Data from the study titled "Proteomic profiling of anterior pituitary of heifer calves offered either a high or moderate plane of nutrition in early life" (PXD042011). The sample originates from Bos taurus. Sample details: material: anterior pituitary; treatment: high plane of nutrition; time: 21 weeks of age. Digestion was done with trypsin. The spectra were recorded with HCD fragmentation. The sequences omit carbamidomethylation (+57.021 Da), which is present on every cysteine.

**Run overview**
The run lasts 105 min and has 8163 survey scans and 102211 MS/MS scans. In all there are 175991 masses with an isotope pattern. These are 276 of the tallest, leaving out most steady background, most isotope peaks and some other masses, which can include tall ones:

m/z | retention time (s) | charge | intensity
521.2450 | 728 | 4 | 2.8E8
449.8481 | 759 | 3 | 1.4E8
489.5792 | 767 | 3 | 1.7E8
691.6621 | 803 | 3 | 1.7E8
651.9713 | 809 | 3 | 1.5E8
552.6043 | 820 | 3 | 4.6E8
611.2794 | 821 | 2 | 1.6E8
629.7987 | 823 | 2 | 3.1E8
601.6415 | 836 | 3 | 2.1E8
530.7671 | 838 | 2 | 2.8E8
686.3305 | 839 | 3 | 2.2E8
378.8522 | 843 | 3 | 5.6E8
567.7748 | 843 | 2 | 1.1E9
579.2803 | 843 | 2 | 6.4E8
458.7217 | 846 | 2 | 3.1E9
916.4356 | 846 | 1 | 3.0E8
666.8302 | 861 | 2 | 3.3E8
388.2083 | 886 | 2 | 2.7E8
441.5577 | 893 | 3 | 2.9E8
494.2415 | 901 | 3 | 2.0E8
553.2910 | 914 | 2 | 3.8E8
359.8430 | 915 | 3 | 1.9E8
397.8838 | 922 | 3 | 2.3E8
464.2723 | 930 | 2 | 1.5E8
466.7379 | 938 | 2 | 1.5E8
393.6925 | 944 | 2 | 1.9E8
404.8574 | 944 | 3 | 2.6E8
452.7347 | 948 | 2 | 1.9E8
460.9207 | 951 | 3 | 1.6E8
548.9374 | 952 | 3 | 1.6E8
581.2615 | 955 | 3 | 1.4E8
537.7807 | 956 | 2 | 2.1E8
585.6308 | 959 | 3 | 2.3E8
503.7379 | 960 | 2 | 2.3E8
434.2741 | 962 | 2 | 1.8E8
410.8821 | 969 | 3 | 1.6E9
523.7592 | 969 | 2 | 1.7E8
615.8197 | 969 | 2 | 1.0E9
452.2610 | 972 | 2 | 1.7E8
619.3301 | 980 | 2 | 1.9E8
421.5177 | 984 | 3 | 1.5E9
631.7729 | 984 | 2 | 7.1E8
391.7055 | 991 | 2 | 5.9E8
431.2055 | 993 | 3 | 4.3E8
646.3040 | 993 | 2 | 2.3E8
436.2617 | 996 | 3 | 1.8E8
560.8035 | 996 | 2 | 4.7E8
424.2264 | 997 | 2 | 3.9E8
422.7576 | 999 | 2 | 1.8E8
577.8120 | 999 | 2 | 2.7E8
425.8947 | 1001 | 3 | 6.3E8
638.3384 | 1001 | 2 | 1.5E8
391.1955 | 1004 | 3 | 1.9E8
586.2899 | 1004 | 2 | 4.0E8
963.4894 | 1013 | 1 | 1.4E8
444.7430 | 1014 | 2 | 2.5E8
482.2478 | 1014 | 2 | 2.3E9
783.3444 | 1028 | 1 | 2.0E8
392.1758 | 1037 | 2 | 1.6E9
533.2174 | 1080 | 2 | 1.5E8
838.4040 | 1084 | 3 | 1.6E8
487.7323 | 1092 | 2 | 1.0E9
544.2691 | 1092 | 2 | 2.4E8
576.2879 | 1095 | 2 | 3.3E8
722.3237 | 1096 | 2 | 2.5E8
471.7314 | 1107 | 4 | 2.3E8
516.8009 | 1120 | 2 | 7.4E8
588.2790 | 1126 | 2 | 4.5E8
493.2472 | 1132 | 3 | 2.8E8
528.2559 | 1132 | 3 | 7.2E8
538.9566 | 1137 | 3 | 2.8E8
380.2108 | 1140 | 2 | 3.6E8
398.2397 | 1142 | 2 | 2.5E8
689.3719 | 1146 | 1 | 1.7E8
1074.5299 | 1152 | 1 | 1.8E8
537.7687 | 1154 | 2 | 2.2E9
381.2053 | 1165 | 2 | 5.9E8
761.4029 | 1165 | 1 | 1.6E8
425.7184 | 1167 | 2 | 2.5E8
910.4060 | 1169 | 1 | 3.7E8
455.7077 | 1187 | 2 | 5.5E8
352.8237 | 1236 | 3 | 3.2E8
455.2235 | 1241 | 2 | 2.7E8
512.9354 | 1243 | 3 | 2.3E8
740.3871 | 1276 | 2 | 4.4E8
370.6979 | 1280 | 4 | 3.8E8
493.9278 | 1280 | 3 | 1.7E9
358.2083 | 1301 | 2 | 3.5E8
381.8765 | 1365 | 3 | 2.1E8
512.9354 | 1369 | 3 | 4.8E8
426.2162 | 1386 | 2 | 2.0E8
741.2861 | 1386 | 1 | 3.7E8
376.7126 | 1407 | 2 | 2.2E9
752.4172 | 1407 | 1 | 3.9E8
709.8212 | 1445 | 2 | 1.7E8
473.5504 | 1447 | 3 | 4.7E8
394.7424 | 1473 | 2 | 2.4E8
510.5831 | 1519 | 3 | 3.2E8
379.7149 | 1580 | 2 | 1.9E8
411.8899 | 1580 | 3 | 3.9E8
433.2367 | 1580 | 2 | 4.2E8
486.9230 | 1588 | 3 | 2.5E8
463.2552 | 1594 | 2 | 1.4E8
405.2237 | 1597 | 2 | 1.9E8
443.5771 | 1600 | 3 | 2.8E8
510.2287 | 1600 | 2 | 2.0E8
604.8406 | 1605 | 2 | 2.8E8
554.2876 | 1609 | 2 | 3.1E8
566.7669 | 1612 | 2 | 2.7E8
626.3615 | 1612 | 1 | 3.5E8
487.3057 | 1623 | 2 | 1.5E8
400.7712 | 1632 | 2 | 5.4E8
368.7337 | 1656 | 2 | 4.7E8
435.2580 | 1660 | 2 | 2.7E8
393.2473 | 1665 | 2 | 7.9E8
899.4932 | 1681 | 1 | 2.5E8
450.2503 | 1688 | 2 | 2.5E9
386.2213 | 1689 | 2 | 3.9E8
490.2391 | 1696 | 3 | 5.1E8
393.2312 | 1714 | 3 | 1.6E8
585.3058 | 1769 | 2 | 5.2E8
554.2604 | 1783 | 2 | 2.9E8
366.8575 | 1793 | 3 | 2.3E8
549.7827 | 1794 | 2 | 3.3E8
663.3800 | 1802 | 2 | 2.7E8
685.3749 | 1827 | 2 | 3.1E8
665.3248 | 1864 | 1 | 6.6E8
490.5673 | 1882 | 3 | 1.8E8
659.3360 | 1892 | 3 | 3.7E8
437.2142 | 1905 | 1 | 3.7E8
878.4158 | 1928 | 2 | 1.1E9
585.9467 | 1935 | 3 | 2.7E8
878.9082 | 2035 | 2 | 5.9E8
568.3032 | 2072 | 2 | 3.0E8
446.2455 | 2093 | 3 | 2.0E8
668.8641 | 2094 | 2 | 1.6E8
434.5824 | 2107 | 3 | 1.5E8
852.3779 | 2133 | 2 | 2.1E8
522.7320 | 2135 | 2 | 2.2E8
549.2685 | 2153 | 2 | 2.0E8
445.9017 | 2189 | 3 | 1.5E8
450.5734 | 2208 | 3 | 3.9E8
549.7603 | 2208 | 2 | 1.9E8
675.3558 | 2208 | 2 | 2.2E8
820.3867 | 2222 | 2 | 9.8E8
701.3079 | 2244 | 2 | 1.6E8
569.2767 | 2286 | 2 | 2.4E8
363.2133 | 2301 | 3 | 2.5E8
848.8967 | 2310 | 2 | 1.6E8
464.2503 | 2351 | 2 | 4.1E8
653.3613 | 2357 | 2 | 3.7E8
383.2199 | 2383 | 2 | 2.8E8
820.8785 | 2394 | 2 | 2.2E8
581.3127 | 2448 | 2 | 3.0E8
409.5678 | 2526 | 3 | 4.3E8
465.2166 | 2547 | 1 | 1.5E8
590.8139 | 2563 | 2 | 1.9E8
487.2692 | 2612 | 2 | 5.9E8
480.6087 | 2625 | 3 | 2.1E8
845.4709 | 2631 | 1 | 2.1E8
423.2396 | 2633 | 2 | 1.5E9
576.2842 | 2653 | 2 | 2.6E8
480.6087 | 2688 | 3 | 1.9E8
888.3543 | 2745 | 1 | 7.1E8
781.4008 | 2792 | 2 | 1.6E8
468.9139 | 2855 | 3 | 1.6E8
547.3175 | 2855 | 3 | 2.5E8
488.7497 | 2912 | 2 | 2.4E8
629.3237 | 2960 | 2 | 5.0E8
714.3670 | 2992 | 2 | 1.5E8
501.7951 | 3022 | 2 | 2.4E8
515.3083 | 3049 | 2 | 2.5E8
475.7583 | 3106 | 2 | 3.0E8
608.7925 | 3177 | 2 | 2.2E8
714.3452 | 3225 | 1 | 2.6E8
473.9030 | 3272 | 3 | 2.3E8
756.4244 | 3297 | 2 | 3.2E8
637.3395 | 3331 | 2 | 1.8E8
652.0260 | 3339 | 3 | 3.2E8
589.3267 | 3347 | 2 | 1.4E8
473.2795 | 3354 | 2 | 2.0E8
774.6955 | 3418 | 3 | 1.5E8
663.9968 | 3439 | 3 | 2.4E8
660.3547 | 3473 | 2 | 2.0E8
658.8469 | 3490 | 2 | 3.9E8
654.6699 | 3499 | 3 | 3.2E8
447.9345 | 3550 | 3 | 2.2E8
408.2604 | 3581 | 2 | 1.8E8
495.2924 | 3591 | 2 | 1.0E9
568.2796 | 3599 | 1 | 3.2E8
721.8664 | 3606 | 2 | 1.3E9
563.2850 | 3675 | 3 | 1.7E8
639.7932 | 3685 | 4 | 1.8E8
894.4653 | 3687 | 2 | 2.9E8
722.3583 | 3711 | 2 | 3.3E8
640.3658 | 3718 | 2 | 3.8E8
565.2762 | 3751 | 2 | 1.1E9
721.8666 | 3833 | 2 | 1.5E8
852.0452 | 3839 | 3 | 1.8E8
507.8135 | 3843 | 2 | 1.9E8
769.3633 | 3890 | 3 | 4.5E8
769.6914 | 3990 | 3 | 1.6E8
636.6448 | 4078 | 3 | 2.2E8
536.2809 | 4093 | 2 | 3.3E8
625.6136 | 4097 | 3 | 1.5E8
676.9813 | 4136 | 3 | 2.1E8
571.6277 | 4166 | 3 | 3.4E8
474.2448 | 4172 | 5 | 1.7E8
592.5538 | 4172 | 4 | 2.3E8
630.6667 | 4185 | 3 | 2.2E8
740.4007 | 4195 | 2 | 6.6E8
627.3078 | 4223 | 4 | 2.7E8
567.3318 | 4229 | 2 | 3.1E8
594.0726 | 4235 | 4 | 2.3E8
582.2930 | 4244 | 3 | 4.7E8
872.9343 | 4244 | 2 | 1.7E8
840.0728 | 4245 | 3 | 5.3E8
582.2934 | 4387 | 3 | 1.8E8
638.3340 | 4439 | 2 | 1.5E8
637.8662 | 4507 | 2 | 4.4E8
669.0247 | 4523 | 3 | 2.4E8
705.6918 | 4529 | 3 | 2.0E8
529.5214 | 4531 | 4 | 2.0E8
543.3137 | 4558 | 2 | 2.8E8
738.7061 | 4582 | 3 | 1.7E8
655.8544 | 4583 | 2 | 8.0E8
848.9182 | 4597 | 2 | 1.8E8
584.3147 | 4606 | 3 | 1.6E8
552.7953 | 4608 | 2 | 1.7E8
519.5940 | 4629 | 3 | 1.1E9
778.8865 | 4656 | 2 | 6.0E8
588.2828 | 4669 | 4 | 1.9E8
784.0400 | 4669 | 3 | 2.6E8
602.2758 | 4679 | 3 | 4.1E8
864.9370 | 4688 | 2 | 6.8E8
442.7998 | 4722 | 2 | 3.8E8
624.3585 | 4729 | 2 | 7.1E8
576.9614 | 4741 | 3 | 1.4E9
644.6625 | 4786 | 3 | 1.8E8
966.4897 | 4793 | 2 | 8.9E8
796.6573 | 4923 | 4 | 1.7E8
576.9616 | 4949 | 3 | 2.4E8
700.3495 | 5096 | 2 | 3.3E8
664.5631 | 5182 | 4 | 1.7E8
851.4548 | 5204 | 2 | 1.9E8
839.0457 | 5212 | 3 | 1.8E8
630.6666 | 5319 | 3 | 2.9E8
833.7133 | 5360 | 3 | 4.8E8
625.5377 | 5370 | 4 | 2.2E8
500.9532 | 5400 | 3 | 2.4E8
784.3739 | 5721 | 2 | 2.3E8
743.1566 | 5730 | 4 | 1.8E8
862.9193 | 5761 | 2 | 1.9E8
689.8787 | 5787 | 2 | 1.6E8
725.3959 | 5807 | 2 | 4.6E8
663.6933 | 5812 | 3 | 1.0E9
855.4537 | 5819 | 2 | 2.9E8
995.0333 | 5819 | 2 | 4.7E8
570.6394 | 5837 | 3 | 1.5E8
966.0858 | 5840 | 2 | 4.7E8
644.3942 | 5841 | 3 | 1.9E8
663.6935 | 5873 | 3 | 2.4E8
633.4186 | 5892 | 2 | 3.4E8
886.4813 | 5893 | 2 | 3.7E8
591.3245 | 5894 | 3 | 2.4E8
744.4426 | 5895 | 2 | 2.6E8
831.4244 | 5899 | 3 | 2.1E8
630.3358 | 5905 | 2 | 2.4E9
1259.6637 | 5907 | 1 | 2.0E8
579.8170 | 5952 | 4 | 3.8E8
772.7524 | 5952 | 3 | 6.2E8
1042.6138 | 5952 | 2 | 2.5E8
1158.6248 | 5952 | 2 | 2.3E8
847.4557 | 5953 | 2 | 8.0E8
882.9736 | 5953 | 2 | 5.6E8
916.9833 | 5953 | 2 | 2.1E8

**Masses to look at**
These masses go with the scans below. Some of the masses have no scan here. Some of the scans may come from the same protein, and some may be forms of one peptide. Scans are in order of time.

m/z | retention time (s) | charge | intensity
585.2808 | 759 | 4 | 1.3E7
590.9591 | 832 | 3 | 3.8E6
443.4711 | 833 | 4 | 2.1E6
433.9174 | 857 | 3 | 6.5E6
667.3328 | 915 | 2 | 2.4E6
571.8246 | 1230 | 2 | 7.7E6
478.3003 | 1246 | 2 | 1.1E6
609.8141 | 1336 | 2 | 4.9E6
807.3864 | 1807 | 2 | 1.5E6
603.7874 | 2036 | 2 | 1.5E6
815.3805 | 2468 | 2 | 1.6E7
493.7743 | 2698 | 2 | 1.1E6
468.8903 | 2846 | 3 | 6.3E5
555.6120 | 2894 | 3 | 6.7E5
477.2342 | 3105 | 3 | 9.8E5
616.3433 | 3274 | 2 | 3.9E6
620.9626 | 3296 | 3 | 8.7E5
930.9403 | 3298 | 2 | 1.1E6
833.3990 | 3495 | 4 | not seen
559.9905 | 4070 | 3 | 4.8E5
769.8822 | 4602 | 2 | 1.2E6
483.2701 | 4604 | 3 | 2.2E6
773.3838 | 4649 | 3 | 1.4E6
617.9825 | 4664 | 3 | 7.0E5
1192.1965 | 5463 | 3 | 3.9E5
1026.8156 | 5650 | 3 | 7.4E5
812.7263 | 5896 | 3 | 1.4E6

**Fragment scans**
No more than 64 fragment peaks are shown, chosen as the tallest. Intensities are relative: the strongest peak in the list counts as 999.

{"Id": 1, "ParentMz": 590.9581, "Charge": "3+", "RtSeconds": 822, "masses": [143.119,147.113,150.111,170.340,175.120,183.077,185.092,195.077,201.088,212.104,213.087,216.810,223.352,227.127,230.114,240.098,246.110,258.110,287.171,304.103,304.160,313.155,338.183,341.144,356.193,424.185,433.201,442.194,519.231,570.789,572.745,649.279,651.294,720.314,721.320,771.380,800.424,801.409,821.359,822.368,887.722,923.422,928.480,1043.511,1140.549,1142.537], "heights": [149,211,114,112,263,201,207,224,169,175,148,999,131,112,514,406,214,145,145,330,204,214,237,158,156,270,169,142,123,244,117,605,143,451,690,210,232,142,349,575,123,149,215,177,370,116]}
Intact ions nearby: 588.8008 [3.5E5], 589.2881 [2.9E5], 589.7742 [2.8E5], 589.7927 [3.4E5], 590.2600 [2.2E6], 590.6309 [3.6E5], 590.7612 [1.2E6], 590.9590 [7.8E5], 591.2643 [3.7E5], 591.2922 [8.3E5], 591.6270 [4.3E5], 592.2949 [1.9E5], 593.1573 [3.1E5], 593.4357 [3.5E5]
Annotation:
y(1) +K: 147.113
y(8): 800.424
y(10) +GA: 928.480
y(11) +N(+0.98): 1043.511
y(12)(2+) +P: 570.789
y(17)(2+): 771.380
b(2) +TQ: 230.114
b(2)-H2O: 212.104
b(2)-NH3: 213.087
int. AGE-H2O: 240.098
int. AGE: 258.110
int. PN(+0.98)GA: 341.144
Candidate: TQGSGLSPN(+0.98)GAGEGQGPKK
Reliability: highly likely, 90%
Protein: Bifunctional glutamate/proline--tRNA ligase (EPRS1, A0AAA9TMZ2)

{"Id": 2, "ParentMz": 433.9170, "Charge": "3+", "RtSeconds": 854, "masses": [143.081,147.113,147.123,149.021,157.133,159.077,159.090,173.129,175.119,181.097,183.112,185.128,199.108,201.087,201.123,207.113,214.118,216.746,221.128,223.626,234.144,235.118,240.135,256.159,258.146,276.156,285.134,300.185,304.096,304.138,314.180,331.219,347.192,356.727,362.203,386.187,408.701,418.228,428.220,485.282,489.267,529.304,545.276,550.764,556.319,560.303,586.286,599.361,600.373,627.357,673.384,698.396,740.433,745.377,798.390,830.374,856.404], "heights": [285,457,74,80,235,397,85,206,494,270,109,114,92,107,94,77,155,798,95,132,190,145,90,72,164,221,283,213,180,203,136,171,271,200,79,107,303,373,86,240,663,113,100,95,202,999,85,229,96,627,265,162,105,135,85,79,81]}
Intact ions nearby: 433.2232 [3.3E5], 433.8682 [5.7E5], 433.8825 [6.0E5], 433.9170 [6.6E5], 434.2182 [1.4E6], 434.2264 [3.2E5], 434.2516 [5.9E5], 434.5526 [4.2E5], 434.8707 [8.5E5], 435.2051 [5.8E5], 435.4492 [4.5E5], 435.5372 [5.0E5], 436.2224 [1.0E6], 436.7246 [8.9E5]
Annotation:
y(1) +K: 147.113
y(2) +E: 276.156
y(3) +A: 347.192
y(4) +A: 418.228
y(5) +A: 489.267
y(6) +A: 560.303
y(7) +L: 673.384
b(4): 485.282
b(5) +A: 556.319
b(6) +A: 627.357
b(6)(2+): 314.180
b(7) +L: 740.433
y(2)-H2O: 258.146
b(4)-H2O(2+): 234.144
a(6): 599.361
int. AA: 143.081
int. AL-CO: 157.133
int. AL: 185.128
int. AE: 201.087
int. AAA: 214.118
Candidate: RKAEAALAAAAEK
Reliability: almost certain, 99%
Protein: Selenoprotein H (SELENOH, A0AAA9TXF1)

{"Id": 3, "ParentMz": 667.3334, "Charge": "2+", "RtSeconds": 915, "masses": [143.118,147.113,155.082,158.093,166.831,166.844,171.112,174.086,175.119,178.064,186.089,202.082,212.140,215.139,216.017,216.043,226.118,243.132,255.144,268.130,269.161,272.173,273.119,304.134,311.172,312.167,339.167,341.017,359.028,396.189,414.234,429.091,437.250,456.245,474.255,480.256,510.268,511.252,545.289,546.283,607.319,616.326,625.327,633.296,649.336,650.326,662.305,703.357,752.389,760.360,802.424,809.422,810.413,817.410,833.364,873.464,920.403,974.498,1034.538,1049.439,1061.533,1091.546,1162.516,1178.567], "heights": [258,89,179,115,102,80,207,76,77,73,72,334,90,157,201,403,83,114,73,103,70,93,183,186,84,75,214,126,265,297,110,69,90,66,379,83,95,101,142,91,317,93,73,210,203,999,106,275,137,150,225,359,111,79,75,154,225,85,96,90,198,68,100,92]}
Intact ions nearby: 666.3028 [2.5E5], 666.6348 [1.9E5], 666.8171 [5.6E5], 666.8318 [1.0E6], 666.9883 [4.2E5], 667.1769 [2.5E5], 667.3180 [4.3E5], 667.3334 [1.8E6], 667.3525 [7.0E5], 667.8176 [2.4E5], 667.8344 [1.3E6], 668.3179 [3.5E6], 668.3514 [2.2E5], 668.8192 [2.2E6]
Annotation:
y(1) +K: 147.113
y(4) +PTE: 474.255
y(5) +A: 545.289
y(6) +A: 616.326
y(7) +S: 703.357
y(8) +V: 802.424
y(9) +A: 873.464
y(10) +T: 974.498
y(11) +S: 1061.533
b(2) +NS: 202.082
b(3) +A: 273.119
y(4)-H2O: 456.245
a(2): 174.086
Candidate: NSASTAVSAAPTEK
Reliability: almost certain, 99%
Protein: Glucocorticoid receptor (NR3C1, A0A3Q1M7I4)

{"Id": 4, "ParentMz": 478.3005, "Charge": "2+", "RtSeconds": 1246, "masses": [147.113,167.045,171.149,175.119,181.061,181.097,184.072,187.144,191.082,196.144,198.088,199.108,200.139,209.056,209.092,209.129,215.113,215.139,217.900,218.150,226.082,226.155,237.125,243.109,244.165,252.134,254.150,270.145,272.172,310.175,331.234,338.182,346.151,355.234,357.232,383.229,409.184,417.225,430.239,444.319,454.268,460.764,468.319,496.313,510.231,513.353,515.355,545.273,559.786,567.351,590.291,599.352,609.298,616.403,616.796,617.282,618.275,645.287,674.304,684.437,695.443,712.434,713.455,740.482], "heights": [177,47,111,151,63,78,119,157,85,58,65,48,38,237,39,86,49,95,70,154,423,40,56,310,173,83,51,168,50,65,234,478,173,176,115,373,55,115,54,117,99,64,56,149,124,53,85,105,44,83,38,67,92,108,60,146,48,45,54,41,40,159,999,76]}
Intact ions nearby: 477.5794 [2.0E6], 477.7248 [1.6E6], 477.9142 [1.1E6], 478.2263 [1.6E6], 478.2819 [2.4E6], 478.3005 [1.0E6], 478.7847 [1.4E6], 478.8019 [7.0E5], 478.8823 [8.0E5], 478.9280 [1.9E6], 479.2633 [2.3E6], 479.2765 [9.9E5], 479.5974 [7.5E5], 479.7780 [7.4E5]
Annotation:
y(1) +K: 147.113
y(2) +A: 218.150
y(3) +I: 331.234
y(4) +I: 444.319
y(5) +A: 515.355
y(6) +T: 616.403
y(7) +P: 713.455
y(7)(2+): 357.232
y(2)-H2O: 200.139
y(7)-H2O: 695.443
int. PTA-H2O: 252.134
int. PTA: 270.145
int. PTAI: 383.229
int. PTAII: 496.313
int. PTAIIA: 567.351
Candidate: NKPTAIIAK
Reliability: almost certain, 99%
Protein: Transketolase-like protein 2 (TKTL2, Q2NKZ4)

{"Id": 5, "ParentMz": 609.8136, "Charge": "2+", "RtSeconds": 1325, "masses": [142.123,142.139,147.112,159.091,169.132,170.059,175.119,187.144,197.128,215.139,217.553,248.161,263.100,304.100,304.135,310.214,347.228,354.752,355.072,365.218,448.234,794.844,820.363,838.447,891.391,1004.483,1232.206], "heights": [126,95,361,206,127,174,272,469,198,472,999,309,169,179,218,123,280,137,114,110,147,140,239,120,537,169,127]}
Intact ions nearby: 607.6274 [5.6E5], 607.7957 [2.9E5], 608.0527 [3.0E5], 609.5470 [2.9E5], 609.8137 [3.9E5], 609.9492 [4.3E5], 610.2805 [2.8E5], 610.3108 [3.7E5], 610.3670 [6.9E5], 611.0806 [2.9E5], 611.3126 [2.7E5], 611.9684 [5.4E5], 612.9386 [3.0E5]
Annotation:
y(1) +K: 147.112
y(2) +T: 248.161
y(4) +AE: 448.234
y(7) +ENE: 820.363
y(8) +A: 891.391
y(9) +I: 1004.483
b(2) +LT: 215.139
b(2)-H2O: 197.128
b(3)-H2O: 310.214
a(2): 187.144
Candidate: LTIAENEAETK
Reliability: almost certain, 99%
Protein: Bifunctional glutamate/proline--tRNA ligase (EPRS1, A0AAA9TMZ2)

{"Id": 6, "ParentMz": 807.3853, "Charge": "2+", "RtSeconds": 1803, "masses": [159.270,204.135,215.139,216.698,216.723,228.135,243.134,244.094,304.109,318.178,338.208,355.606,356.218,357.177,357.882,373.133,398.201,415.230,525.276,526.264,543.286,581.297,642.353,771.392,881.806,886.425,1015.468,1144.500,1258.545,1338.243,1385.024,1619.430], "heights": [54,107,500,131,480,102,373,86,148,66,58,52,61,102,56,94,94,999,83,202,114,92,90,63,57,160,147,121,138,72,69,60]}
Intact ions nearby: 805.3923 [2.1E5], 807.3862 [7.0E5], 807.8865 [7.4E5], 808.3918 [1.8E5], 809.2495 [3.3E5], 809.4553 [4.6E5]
Annotation:
y(2) +GK: 204.135
y(3) +N: 318.178
y(4) +P: 415.230
y(5) +Q: 543.286
y(6) +V: 642.353
y(7) +E: 771.392
y(8) +D: 886.425
y(9) +E: 1015.468
y(10) +E: 1144.500
y(11) +N: 1258.545
b(2) +EI: 243.134
b(3) +L: 356.218
y(4)-NH3: 398.201
y(5)-NH3: 526.264
b(3)-H2O: 338.208
b(5)-H2O: 581.297
a(2): 215.139
int. LN: 228.135
int. NE: 244.094
int. LNE: 357.177
int. NEE: 373.133
Candidate: EILNEEDEVQPNGK
Reliability: almost certain, 99%
Protein: long-chain-fatty-acid--CoA ligase (ACSL3, F1MEX9)

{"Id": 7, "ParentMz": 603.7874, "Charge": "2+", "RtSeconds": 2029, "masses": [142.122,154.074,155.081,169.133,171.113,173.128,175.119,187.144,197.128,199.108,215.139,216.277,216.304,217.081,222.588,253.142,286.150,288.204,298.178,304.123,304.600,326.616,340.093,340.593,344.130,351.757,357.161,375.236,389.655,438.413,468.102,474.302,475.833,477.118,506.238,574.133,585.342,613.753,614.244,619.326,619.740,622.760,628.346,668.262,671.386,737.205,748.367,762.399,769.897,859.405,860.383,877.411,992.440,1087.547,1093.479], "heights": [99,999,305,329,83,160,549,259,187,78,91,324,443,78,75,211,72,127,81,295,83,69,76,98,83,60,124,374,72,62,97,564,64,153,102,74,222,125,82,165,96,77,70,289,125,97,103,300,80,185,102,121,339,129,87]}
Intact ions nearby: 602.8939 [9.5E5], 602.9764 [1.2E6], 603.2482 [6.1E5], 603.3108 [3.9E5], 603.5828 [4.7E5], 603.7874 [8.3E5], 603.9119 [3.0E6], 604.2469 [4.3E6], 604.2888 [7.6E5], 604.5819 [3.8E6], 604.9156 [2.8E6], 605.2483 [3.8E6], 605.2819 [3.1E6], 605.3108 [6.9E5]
Annotation:
y(1) +R: 175.119
y(4) +EMA: 506.238
y(5) +I: 619.326
y(6) +E: 748.367
y(7) +E: 877.411
y(8) +D: 992.440
y(9) +T: 1093.479
b(2) +LT: 215.139
y(7)-H2O: 859.405
y(7)-NH3: 860.383
b(2)-H2O: 197.128
a(2): 187.144
Candidate: LTDEEIEMAR
Reliability: almost certain, 99%
Protein: Mitochondrial-processing peptidase subunit alpha (PMPCA, Q0P5M8)

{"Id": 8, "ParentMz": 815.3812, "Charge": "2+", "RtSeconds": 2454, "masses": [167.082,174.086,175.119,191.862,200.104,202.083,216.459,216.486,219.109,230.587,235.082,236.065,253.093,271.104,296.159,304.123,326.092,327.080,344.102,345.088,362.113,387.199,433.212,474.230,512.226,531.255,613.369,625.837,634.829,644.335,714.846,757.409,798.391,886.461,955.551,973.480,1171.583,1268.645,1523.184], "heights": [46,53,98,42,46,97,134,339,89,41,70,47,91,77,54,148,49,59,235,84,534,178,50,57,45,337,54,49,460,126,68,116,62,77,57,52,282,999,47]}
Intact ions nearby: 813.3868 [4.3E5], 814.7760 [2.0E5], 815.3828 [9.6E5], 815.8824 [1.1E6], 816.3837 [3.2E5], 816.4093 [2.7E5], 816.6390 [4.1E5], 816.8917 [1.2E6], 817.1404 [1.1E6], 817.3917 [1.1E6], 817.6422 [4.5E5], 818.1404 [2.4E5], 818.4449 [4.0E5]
Annotation:
y(1) +R: 175.119
y(3) +PD: 387.199
y(4) +S: 474.230
y(5) +G: 531.255
y(6) +L: 644.335
y(7) +L: 757.409
y(8) +E: 886.461
y(9) +S: 973.480
y(11) +PT: 1171.583
y(12) +P: 1268.645
y(12)(2+): 634.829
y(13)(2+) +C: 714.846
b(2) +NS: 202.083
b(3) +C: 362.113
b(3)-H2O: 344.102
b(3)-NH3: 345.088
a(2): 174.086
int. PPT: 296.159
Candidate: NSCPPTSELLGSPDR
Reliability: almost certain, 99%
Protein: Glutathione peroxidase 3 (GPX3, P37141)

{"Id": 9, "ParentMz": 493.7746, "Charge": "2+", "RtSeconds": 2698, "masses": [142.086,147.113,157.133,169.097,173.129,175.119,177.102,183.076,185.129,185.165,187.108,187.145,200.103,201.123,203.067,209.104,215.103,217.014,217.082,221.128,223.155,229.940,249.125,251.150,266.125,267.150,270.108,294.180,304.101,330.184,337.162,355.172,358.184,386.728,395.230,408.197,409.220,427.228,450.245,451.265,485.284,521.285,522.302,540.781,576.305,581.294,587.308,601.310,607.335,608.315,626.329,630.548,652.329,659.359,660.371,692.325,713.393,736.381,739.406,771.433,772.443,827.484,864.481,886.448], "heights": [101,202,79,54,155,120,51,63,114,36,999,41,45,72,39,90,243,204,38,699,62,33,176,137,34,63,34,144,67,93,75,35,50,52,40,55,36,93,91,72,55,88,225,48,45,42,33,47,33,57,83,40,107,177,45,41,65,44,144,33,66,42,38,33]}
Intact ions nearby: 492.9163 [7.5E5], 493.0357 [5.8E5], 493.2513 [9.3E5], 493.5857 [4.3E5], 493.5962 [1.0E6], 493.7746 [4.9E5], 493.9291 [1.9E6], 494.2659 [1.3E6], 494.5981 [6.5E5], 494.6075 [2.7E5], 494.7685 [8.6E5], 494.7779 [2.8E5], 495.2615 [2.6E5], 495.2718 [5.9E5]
Annotation:
y(1) +R: 175.119
y(3) +YL: 451.265
y(4) +A: 522.302
y(5) +H: 659.359
y(5)(2+): 330.184
y(6) +L: 772.443
y(6)(2+): 386.728
b(2) +DV: 215.103
a(2): 187.108
Candidate: DVLHAYLR
Reliability: almost certain, 98%
Protein: Mitochondrial-processing peptidase subunit alpha (PMPCA, Q0P5M8)
Likely co-fragmented peptide: AQHLHQLAADTFK, charge 3, m/z 493.93; its peaks: y(1) 147.113, b(2) 200.103, y(2) 294.180, b(3) 337.162, y(3) 395.230, b(4) 450.245, y(5) 581.294, y(6) 652.329

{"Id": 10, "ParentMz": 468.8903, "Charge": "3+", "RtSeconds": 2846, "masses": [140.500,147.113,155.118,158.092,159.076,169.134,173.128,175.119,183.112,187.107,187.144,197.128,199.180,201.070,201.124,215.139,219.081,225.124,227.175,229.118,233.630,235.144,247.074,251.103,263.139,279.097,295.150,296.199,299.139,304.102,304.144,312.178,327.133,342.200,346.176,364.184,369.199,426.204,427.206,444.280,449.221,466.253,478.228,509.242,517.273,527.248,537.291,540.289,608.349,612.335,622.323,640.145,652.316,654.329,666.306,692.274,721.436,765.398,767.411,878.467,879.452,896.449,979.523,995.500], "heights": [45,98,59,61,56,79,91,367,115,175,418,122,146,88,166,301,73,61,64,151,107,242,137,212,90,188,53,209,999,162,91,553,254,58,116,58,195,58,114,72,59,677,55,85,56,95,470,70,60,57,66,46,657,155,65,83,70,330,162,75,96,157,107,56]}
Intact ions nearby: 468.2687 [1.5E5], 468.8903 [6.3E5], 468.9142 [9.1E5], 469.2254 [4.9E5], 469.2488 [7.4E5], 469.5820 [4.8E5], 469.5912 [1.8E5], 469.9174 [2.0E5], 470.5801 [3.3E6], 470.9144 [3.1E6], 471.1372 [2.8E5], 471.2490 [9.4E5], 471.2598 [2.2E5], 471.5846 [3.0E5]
Annotation:
y(1) +R: 175.119
y(2) +H: 312.178
y(3) +D: 427.206
y(4) +I: 540.289
y(5) +N: 654.329
y(6) +I: 767.411
y(7) +E: 896.449
b(2) +MD: 247.074
y(1)-NH3: 158.092
y(2)-NH3: 295.150
a(2): 219.081
Candidate: MDYVEINIDHR
Reliability: almost certain, 99%
Protein: Vigilin (HDLBP, A0A3Q1NND0)
Likely co-fragmented peptide: YYVTIIDAPGHR, charge 3, m/z 468.91; its peaks: b(2) 327.133, y(3) 369.199, b(3) 426.204, y(4) 466.253, b(4) 527.248, y(5) 537.291, y(6) 652.316, y(7) 765.398

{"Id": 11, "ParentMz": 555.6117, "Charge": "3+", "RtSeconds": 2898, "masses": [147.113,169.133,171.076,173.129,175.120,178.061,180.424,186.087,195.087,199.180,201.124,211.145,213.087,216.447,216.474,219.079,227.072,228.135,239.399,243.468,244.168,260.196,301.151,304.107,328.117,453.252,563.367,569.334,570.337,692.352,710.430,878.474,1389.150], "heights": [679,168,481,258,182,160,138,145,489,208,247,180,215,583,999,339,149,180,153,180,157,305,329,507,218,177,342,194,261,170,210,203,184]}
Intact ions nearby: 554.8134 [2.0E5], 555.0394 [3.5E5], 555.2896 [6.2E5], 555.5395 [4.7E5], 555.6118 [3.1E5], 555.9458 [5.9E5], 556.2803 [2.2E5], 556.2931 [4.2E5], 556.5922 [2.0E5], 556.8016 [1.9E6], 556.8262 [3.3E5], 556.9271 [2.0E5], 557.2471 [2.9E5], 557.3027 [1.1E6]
Annotation:
y(1) +K: 147.113
y(4) +IFR: 563.367
y(5) +F: 710.430
y(11)(2+): 692.352
b(2) +GH: 195.087
Candidate: GHSTPLCDSFIFRK
Reliability: highly likely, 90%
Protein: long-chain-fatty-acid--CoA ligase (ACSL3, F1MEX9)

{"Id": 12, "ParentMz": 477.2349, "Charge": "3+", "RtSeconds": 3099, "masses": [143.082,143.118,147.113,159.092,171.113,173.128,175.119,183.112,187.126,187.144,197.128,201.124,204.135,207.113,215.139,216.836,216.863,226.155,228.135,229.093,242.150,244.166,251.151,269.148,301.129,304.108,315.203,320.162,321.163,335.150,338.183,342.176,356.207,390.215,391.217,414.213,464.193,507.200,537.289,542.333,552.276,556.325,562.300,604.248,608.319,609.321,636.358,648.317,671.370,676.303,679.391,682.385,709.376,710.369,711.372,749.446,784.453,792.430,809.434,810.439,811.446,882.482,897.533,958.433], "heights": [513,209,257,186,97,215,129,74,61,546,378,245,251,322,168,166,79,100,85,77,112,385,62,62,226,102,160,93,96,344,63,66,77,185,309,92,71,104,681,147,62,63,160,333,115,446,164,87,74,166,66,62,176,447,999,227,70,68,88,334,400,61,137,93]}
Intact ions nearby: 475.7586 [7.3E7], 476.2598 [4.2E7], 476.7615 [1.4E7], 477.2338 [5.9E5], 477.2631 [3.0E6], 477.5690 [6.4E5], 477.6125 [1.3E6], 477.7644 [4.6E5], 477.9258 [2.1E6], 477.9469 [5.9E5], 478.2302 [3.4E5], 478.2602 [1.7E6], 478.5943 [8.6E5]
Annotation:
y(1) +R: 175.119
y(2) +C: 335.150
y(4) +GD: 507.200
y(5) +P: 604.248
b(5)-H2O: 562.300
b(6)-H2O: 709.376
a(2): 215.139
Candidate: ELSIHFVPGDCR
Reliability: about even, 60%
Protein: Methionine adenosyltransferase 2 subunit beta (MAT2B, Q29RI9), if the peptide is right
Likely co-fragmented peptide: LGGINNILVPHQR, charge 3, m/z 477.61; its peaks: b(2) 171.113, b(3) 228.135, y(4) 537.289, y(5) 636.358, b(7) 682.385, y(6) 749.446

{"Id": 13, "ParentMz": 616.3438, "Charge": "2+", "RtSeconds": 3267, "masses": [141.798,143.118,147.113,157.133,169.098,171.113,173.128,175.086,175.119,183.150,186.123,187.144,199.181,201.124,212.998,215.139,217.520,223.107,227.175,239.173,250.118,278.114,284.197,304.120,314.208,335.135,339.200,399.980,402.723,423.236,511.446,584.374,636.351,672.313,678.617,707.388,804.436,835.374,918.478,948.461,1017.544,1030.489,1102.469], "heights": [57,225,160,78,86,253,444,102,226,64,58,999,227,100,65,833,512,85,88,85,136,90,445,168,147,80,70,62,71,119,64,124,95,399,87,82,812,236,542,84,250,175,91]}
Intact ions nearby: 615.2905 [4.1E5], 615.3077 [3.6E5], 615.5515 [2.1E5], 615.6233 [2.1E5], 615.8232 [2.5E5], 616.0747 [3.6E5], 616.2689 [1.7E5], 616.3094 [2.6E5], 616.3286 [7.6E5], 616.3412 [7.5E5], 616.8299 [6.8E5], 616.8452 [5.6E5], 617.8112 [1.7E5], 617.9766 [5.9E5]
Annotation:
y(1) +R: 175.119
y(3) +TF: 423.236
y(5) +NV: 636.351
y(6) +A: 707.388
y(7) +P: 804.436
y(7)(2+): 402.723
y(8) +N: 918.478
y(9) +V: 1017.544
b(2) +TL: 215.139
b(3) +V: 314.208
a(2): 187.144
int. PA: 169.098
int. VT-CO: 173.128
int. VT: 201.124
Candidate: TLVNPANVTFR
Reliability: almost certain, 99%
Protein: Acyl-protein thioesterase 1 (LYPLA1, Q3MHR0)
Likely co-fragmented peptide: GILLYGPPGCGK, charge 2, m/z 616.33; its peaks: y(1) 147.113, b(2) 171.113, b(3) 284.197, y(7) 672.313, y(8) 835.374, y(9) 948.461

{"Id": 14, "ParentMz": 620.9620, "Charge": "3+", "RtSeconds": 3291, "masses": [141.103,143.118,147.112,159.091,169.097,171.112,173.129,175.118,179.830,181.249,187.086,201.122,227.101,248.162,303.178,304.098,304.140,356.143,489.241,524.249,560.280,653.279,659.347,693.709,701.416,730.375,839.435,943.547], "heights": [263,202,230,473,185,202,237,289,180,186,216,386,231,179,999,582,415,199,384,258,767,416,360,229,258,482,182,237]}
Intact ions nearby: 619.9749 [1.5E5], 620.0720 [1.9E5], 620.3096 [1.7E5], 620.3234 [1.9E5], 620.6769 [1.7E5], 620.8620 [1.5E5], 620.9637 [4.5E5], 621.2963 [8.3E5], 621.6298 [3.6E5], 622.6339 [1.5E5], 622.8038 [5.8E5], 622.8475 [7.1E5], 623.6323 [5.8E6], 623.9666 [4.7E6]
Annotation:
y(1) +R: 175.118
y(2) +Q: 303.178
y(4) +AD: 489.241
y(5) +A: 560.280
y(6) +V: 659.347
y(7) +A: 730.375
b(2) +LS: 201.122
a(2): 173.129
int. AV-CO: 143.118
int. AV: 171.112
imm. W: 159.091
Candidate: LSDATEEGAWAAVAADQR
Reliability: highly likely, 90%
Protein: Protein-glutamine gamma-glutamyltransferase 2 (TGM2, P51176)

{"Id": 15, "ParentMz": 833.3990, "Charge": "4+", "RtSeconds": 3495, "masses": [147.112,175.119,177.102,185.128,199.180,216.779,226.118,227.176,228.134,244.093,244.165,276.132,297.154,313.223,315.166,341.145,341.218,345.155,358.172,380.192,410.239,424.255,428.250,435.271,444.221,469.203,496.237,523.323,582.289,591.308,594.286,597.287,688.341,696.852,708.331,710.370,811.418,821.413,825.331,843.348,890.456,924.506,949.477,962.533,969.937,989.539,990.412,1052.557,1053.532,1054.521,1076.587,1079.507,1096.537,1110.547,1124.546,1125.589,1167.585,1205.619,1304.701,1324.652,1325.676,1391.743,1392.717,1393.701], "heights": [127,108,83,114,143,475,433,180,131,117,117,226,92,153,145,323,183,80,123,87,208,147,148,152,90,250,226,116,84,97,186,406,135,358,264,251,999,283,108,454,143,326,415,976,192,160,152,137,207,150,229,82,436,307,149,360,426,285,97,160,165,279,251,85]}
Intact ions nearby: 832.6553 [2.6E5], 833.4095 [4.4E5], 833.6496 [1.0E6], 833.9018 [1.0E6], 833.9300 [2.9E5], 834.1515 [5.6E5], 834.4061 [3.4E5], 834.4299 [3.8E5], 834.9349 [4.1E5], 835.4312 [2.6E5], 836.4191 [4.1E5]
Annotation:
y(1) +K: 147.112
y(4) +GYE: 496.237
y(5) +T: 597.287
y(6) +I: 710.370
y(7) +T: 811.418
y(8) +I: 924.506
y(9) +Q: 1052.557
y(10) +D: 1167.585
y(12)(2+) +PQ: 696.852
b(3) +LEH: 380.192
b(5) +DV: 594.286
b(6) +N: 708.331
b(7) +I: 821.413
b(8) +Q: 949.477
b(9) +F: 1096.537
b(17)(2+): 969.937
y(12)-NH3(2+): 688.341
b(9)-NH3: 1079.507
int. PQD: 341.145
int. QPQD: 469.203
int. PQDQI: 582.289
Candidate: LEHDVNIQFPDKDDGSQPQDQITITGYEK
Reliability: almost certain, 99%
Protein: Vigilin (HDLBP, A0A3Q1NND0)
Likely co-fragmented peptide: LINSLYPPGQEPIPK, charge 2, m/z 833.46; its peaks: b(2) 227.176, y(2) 244.165, b(3) 341.218, b(4) 428.250, y(9) 962.533, y(10) 1125.589

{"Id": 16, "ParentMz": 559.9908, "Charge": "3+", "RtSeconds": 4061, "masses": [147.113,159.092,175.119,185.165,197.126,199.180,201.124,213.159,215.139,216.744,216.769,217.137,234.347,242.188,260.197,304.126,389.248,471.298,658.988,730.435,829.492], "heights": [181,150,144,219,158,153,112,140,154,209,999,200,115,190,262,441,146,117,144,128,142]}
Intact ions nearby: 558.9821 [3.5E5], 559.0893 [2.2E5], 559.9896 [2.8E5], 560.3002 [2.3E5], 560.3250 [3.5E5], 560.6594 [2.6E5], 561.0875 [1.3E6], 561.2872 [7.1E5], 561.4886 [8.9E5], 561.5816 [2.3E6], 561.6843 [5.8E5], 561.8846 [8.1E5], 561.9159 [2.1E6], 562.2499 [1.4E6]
Annotation:
y(1) +K: 147.113
y(2) +L: 260.197
y(6): 730.435
y(7) +V: 829.492
b(2) +LK: 242.188
b(3) +F: 389.248
Candidate: LKFPEPHVVLEELK
Reliability: highly likely, 90%
Protein: Selenoprotein H (SELENOH, A0AAA9TXF1)

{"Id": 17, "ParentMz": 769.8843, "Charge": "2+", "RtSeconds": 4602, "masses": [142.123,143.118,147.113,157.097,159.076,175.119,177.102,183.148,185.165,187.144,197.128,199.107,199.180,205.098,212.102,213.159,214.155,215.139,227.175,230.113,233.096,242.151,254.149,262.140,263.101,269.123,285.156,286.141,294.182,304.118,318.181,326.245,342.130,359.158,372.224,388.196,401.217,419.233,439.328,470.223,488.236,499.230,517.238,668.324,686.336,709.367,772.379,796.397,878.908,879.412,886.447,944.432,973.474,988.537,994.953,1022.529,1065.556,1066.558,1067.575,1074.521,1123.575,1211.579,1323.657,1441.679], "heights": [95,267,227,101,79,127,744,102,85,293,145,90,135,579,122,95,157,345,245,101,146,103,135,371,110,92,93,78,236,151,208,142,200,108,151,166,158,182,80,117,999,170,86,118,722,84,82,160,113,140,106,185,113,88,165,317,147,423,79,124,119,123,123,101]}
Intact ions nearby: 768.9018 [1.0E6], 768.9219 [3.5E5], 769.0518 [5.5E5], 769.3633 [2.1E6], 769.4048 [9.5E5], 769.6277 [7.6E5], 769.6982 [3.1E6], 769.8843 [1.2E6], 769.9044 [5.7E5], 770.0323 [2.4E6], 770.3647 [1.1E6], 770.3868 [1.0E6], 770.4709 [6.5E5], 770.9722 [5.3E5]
Annotation:
y(1) +K: 147.113
y(8): 1022.529
y(9) +T: 1123.575
b(3) +PGG: 212.102
b(4) +G: 269.123
b(6) +FT: 517.238
b(6)-H2O: 499.230
Candidate: PGGGFTPNFQLFEK
Reliability: more likely than not, 75%
Protein: Glutathione peroxidase 3 (GPX3, P37141), if the peptide is right

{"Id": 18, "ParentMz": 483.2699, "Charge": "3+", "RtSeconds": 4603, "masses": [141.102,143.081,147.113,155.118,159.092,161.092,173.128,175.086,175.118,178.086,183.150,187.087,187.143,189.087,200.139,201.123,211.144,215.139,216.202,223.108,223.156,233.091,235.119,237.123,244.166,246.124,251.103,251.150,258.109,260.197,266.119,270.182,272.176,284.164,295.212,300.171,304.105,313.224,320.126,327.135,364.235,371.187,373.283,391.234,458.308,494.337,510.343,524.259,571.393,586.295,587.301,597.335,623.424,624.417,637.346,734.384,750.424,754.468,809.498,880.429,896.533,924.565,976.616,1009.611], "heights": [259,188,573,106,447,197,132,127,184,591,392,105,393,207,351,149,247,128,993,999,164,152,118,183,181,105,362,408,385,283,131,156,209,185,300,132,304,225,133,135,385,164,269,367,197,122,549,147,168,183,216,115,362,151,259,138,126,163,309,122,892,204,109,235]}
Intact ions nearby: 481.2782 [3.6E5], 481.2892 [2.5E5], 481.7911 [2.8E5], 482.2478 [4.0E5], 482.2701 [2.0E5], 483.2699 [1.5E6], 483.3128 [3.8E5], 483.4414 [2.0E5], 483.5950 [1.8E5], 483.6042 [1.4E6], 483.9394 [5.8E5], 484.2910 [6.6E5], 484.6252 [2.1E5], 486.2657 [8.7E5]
Annotation:
y(1) +K: 147.113
y(2) +L: 260.197
y(3) +L: 373.283
y(3)(2+): 187.143
y(4) +H: 510.343
y(5) +I: 623.424
y(6) +W: 809.498
y(7) +S: 896.533
y(8) +L: 1009.611
b(2) +YS: 251.103
b(2)-H2O: 233.091
b(3)-H2O: 320.126
a(2): 223.108
int. IHL: 364.235
int. SWIH: 524.259
imm. W: 159.092
Candidate: YSSTLSWIHLLK
Reliability: almost certain, 99%
Protein: TBC1 domain family member 23 (TBC1D23, A0AAA9SG84)

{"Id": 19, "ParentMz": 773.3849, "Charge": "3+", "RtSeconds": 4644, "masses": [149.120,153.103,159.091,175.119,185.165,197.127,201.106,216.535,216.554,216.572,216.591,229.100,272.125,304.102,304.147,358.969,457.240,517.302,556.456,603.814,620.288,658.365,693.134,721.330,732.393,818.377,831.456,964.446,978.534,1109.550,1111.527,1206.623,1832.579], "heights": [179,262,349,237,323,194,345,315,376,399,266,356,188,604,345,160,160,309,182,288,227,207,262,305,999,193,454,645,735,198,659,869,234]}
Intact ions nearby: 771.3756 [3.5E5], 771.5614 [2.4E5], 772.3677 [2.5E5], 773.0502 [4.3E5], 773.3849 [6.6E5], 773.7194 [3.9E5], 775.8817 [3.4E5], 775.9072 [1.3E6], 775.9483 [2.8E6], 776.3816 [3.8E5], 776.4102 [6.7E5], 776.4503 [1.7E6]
Annotation:
y(5): 517.302
y(7) +SQ: 732.393
y(8) +V: 831.456
y(9) +F: 978.534
y(10) +M: 1109.550
y(11) +P: 1206.623
y(11)(2+): 603.814
b(8): 964.446
b(9) +F: 1111.527
int. PM-CO: 201.106
int. PM: 229.100
Candidate: KLGVENCYFPMFVSQGALEK selected as M+1
Reliability: highly likely, 90%
Protein: Bifunctional glutamate/proline--tRNA ligase (EPRS1, A0AAA9TMZ2)

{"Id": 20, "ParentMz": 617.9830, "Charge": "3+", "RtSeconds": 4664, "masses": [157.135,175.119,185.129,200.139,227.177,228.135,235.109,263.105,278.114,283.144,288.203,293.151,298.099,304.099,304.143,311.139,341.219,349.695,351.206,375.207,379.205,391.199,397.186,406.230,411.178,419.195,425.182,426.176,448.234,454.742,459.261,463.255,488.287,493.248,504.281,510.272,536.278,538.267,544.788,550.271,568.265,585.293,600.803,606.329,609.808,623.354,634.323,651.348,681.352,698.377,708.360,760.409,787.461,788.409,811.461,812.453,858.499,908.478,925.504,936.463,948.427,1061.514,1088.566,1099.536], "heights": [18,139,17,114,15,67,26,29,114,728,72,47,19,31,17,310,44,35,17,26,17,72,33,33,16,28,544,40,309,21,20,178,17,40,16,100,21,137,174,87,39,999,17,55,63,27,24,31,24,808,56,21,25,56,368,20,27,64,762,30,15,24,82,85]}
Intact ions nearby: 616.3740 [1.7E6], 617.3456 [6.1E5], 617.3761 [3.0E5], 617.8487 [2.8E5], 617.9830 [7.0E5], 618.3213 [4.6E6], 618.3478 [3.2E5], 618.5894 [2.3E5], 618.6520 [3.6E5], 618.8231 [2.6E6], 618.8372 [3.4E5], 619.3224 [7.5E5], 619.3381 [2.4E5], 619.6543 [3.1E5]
Annotation:
y(1) +R: 175.119
y(5): 585.293
y(5)(2+): 293.151
y(6) +L: 698.377
y(6)(2+): 349.695
y(7) +L: 811.461
y(7)(2+): 406.230
y(5)-NH3: 568.265
y(6)-NH3: 681.352
y(9)-H2O(2+): 510.272
Candidate: ADLVAEESPELLSPEPR
Reliability: highly likely, 85%
Protein: Zinc transporter ZIP4 (SLC39A4, Q1KZG0)

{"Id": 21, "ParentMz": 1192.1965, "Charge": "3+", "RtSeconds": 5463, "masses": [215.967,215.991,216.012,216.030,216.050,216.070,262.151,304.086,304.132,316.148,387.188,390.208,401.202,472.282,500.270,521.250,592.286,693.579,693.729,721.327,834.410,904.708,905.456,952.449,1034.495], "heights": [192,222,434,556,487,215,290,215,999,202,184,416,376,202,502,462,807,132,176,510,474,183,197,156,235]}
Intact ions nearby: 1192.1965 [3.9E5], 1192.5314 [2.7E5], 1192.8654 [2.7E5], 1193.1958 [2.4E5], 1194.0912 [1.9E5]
Annotation:
y(2) +SR: 262.151
y(3) +Q: 390.208
y(4) +M: 521.250
y(5) +A: 592.286
y(6) +E: 721.327
y(7) +L: 834.410
y(8) +A: 905.456
y(9) +E: 1034.495
b(3) +VTD: 316.148
b(4) +A: 387.188
b(5) +L: 500.270
b(9): 952.449
int. TDAL: 401.202
Candidate: VTDALPEPEPLGAMAASEDEEEEEEALEAMQSR selected as M+1
Reliability: highly likely, 90%
Protein: Charged multivesicular body protein 3 (CHMP3, Q58CS7)

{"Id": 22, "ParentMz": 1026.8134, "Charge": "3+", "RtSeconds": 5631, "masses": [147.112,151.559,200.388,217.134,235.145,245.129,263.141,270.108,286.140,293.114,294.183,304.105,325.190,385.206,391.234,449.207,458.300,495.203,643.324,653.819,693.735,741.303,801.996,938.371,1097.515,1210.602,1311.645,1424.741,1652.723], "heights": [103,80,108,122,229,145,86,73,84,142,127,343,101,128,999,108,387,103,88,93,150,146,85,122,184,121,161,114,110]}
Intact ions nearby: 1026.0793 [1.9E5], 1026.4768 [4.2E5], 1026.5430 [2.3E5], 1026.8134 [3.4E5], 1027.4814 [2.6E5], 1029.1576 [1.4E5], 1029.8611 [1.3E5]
Annotation:
y(1) +K: 147.112
y(2) +F: 294.183
y(3) +P: 391.234
y(9): 1097.515
y(10) +I: 1210.602
y(11) +T: 1311.645
y(12) +L: 1424.741
b(7): 741.303
b(16): 1652.723
b(10)-H2O: 938.371
int. PF-CO: 217.134
int. PF: 245.129
int. IDG: 286.140
int. YE: 293.114
Candidate: TDCHAGVGGTIYEYGALTIDGEEYIPFK selected as M+2
Reliability: highly likely, 90%
Protein: Glutathione peroxidase 3 (GPX3, P37141)

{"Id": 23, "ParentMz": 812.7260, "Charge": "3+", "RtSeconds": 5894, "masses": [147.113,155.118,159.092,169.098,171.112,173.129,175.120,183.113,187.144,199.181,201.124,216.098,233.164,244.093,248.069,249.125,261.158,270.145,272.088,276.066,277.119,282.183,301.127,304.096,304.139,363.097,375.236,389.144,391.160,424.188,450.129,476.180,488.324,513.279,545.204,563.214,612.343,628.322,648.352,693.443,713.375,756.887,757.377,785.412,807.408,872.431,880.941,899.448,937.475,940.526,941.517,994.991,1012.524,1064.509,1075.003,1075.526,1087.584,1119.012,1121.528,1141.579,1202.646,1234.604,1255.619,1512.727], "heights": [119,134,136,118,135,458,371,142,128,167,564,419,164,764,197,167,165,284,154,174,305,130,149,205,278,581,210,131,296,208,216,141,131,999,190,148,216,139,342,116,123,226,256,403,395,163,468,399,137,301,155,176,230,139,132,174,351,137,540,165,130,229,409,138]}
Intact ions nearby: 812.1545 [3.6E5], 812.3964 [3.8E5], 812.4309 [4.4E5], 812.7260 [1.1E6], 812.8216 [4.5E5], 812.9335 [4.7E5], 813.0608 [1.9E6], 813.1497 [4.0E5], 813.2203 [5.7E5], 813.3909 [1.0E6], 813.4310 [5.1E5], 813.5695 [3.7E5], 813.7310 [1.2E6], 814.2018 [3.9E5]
Annotation:
y(1) +R: 175.120
y(3) +SL: 375.236
y(4) +L: 488.324
y(5) +C: 648.352
y(6) +H: 785.412
y(7) +N: 899.448
y(8) +L: 1012.524
y(9) +E: 1141.579
y(10) +N: 1255.619
y(10)(2+): 628.322
y(12)(2+) +AV: 713.375
y(13)(2+) +S: 756.887
y(14)(2+) +T: 807.408
y(15)(2+) +F: 880.941
y(16)(2+) +L: 937.475
y(17)(2+) +D: 994.991
b(2) +LS: 201.124
b(5) +SCD: 563.214
b(19)(2+): 1075.003
y(15)-NH3(2+): 872.431
b(2)-H2O: 183.113
b(3)-H2O: 270.145
b(5)-H2O: 545.204
a(2): 173.129
int. SCD: 363.097
int. SSCD: 450.129
int. SCDL: 476.180
Candidate: LSSCDLFTSAVNELNHCLSLR
Reliability: almost certain, 99%
Protein: Bifunctional glutamate/proline--tRNA ligase (EPRS1, A0AAA9TMZ2)

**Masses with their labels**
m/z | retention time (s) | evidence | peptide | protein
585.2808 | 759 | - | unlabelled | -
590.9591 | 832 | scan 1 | TQGSGLSPN(+0.98)GAGEGQGPKK | EPRS1
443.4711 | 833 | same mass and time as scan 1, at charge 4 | TQGSGLSPN(+0.98)GAGEGQGPKK | EPRS1
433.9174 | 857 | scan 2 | RKAEAALAAAAEK | SELENOH
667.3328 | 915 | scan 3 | NSASTAVSAAPTEK | NR3C1
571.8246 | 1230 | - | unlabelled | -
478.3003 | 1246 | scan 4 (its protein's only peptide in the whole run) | NKPTAIIAK | TKTL2 (rests on one peptide)
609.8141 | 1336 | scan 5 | LTIAENEAETK | EPRS1
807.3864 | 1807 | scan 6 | EILNEEDEVQPNGK | ACSL3
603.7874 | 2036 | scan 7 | LTDEEIEMAR | PMPCA
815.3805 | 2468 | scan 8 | NSCPPTSELLGSPDR | GPX3
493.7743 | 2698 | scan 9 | DVLHAYLR | PMPCA
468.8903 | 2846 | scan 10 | MDYVEINIDHR | HDLBP
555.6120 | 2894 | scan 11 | GHSTPLCDSFIFRK | ACSL3
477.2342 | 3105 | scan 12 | ELSIHFVPGDCR (uncertain) | MAT2B, if the peptide is right
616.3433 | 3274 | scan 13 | TLVNPANVTFR | LYPLA1
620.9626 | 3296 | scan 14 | LSDATEEGAWAAVAADQR | TGM2
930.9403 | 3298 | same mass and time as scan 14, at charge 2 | LSDATEEGAWAAVAADQR | TGM2
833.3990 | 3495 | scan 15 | LEHDVNIQFPDKDDGSQPQDQITITGYEK | HDLBP
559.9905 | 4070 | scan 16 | LKFPEPHVVLEELK | SELENOH
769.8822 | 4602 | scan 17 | PGGGFTPNFQLFEK (uncertain) | GPX3, if the peptide is right
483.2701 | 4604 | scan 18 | YSSTLSWIHLLK | TBC1D23
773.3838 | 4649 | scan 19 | KLGVENCYFPMFVSQGALEK selected as M+1 | EPRS1
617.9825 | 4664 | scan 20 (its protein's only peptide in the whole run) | ADLVAEESPELLSPEPR | SLC39A4 (rests on one peptide)
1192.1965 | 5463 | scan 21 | VTDALPEPEPLGAMAASEDEEEEEEALEAMQSR selected as M+1 | CHMP3
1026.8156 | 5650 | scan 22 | TDCHAGVGGTIYEYGALTIDGEEYIPFK selected as M+2 | GPX3
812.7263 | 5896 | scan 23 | LSSCDLFTSAVNELNHCLSLR | EPRS1

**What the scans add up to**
- Scans 1, 5, 19 and 23: 4 peptides of Bifunctional glutamate/proline--tRNA ligase (EPRS1, A0AAA9TMZ2). These scans cover residues 89-109, 998-1016, 1076-1095 and 1396-1406 of its 1518 residues.
- Scans 2 and 16: 2 peptides of Selenoprotein H (SELENOH, A0AAA9TXF1). These scans cover residues 8-20 and 105-118 of its 122 residues.
- Scans 6 and 11: 2 peptides of long-chain-fatty-acid--CoA ligase (ACSL3, F1MEX9). These scans cover residues 109-122 and 423-436 of its 720 residues.
- Scans 7 and 9: 2 peptides of Mitochondrial-processing peptidase subunit alpha (PMPCA, Q0P5M8). These scans cover residues 176-185 and 236-243 of its 525 residues.
- Scans 8 and 22: 2 peptides of Glutathione peroxidase 3 (GPX3, P37141). These scans cover residues 30-57 and 154-168 of its 226 residues. Scan 17 may belong here too.
- Scans 10 and 15: 2 peptides of Vigilin (HDLBP, A0A3Q1NND0). These scans cover residues 435-445 and 1080-1108 of its 1268 residues.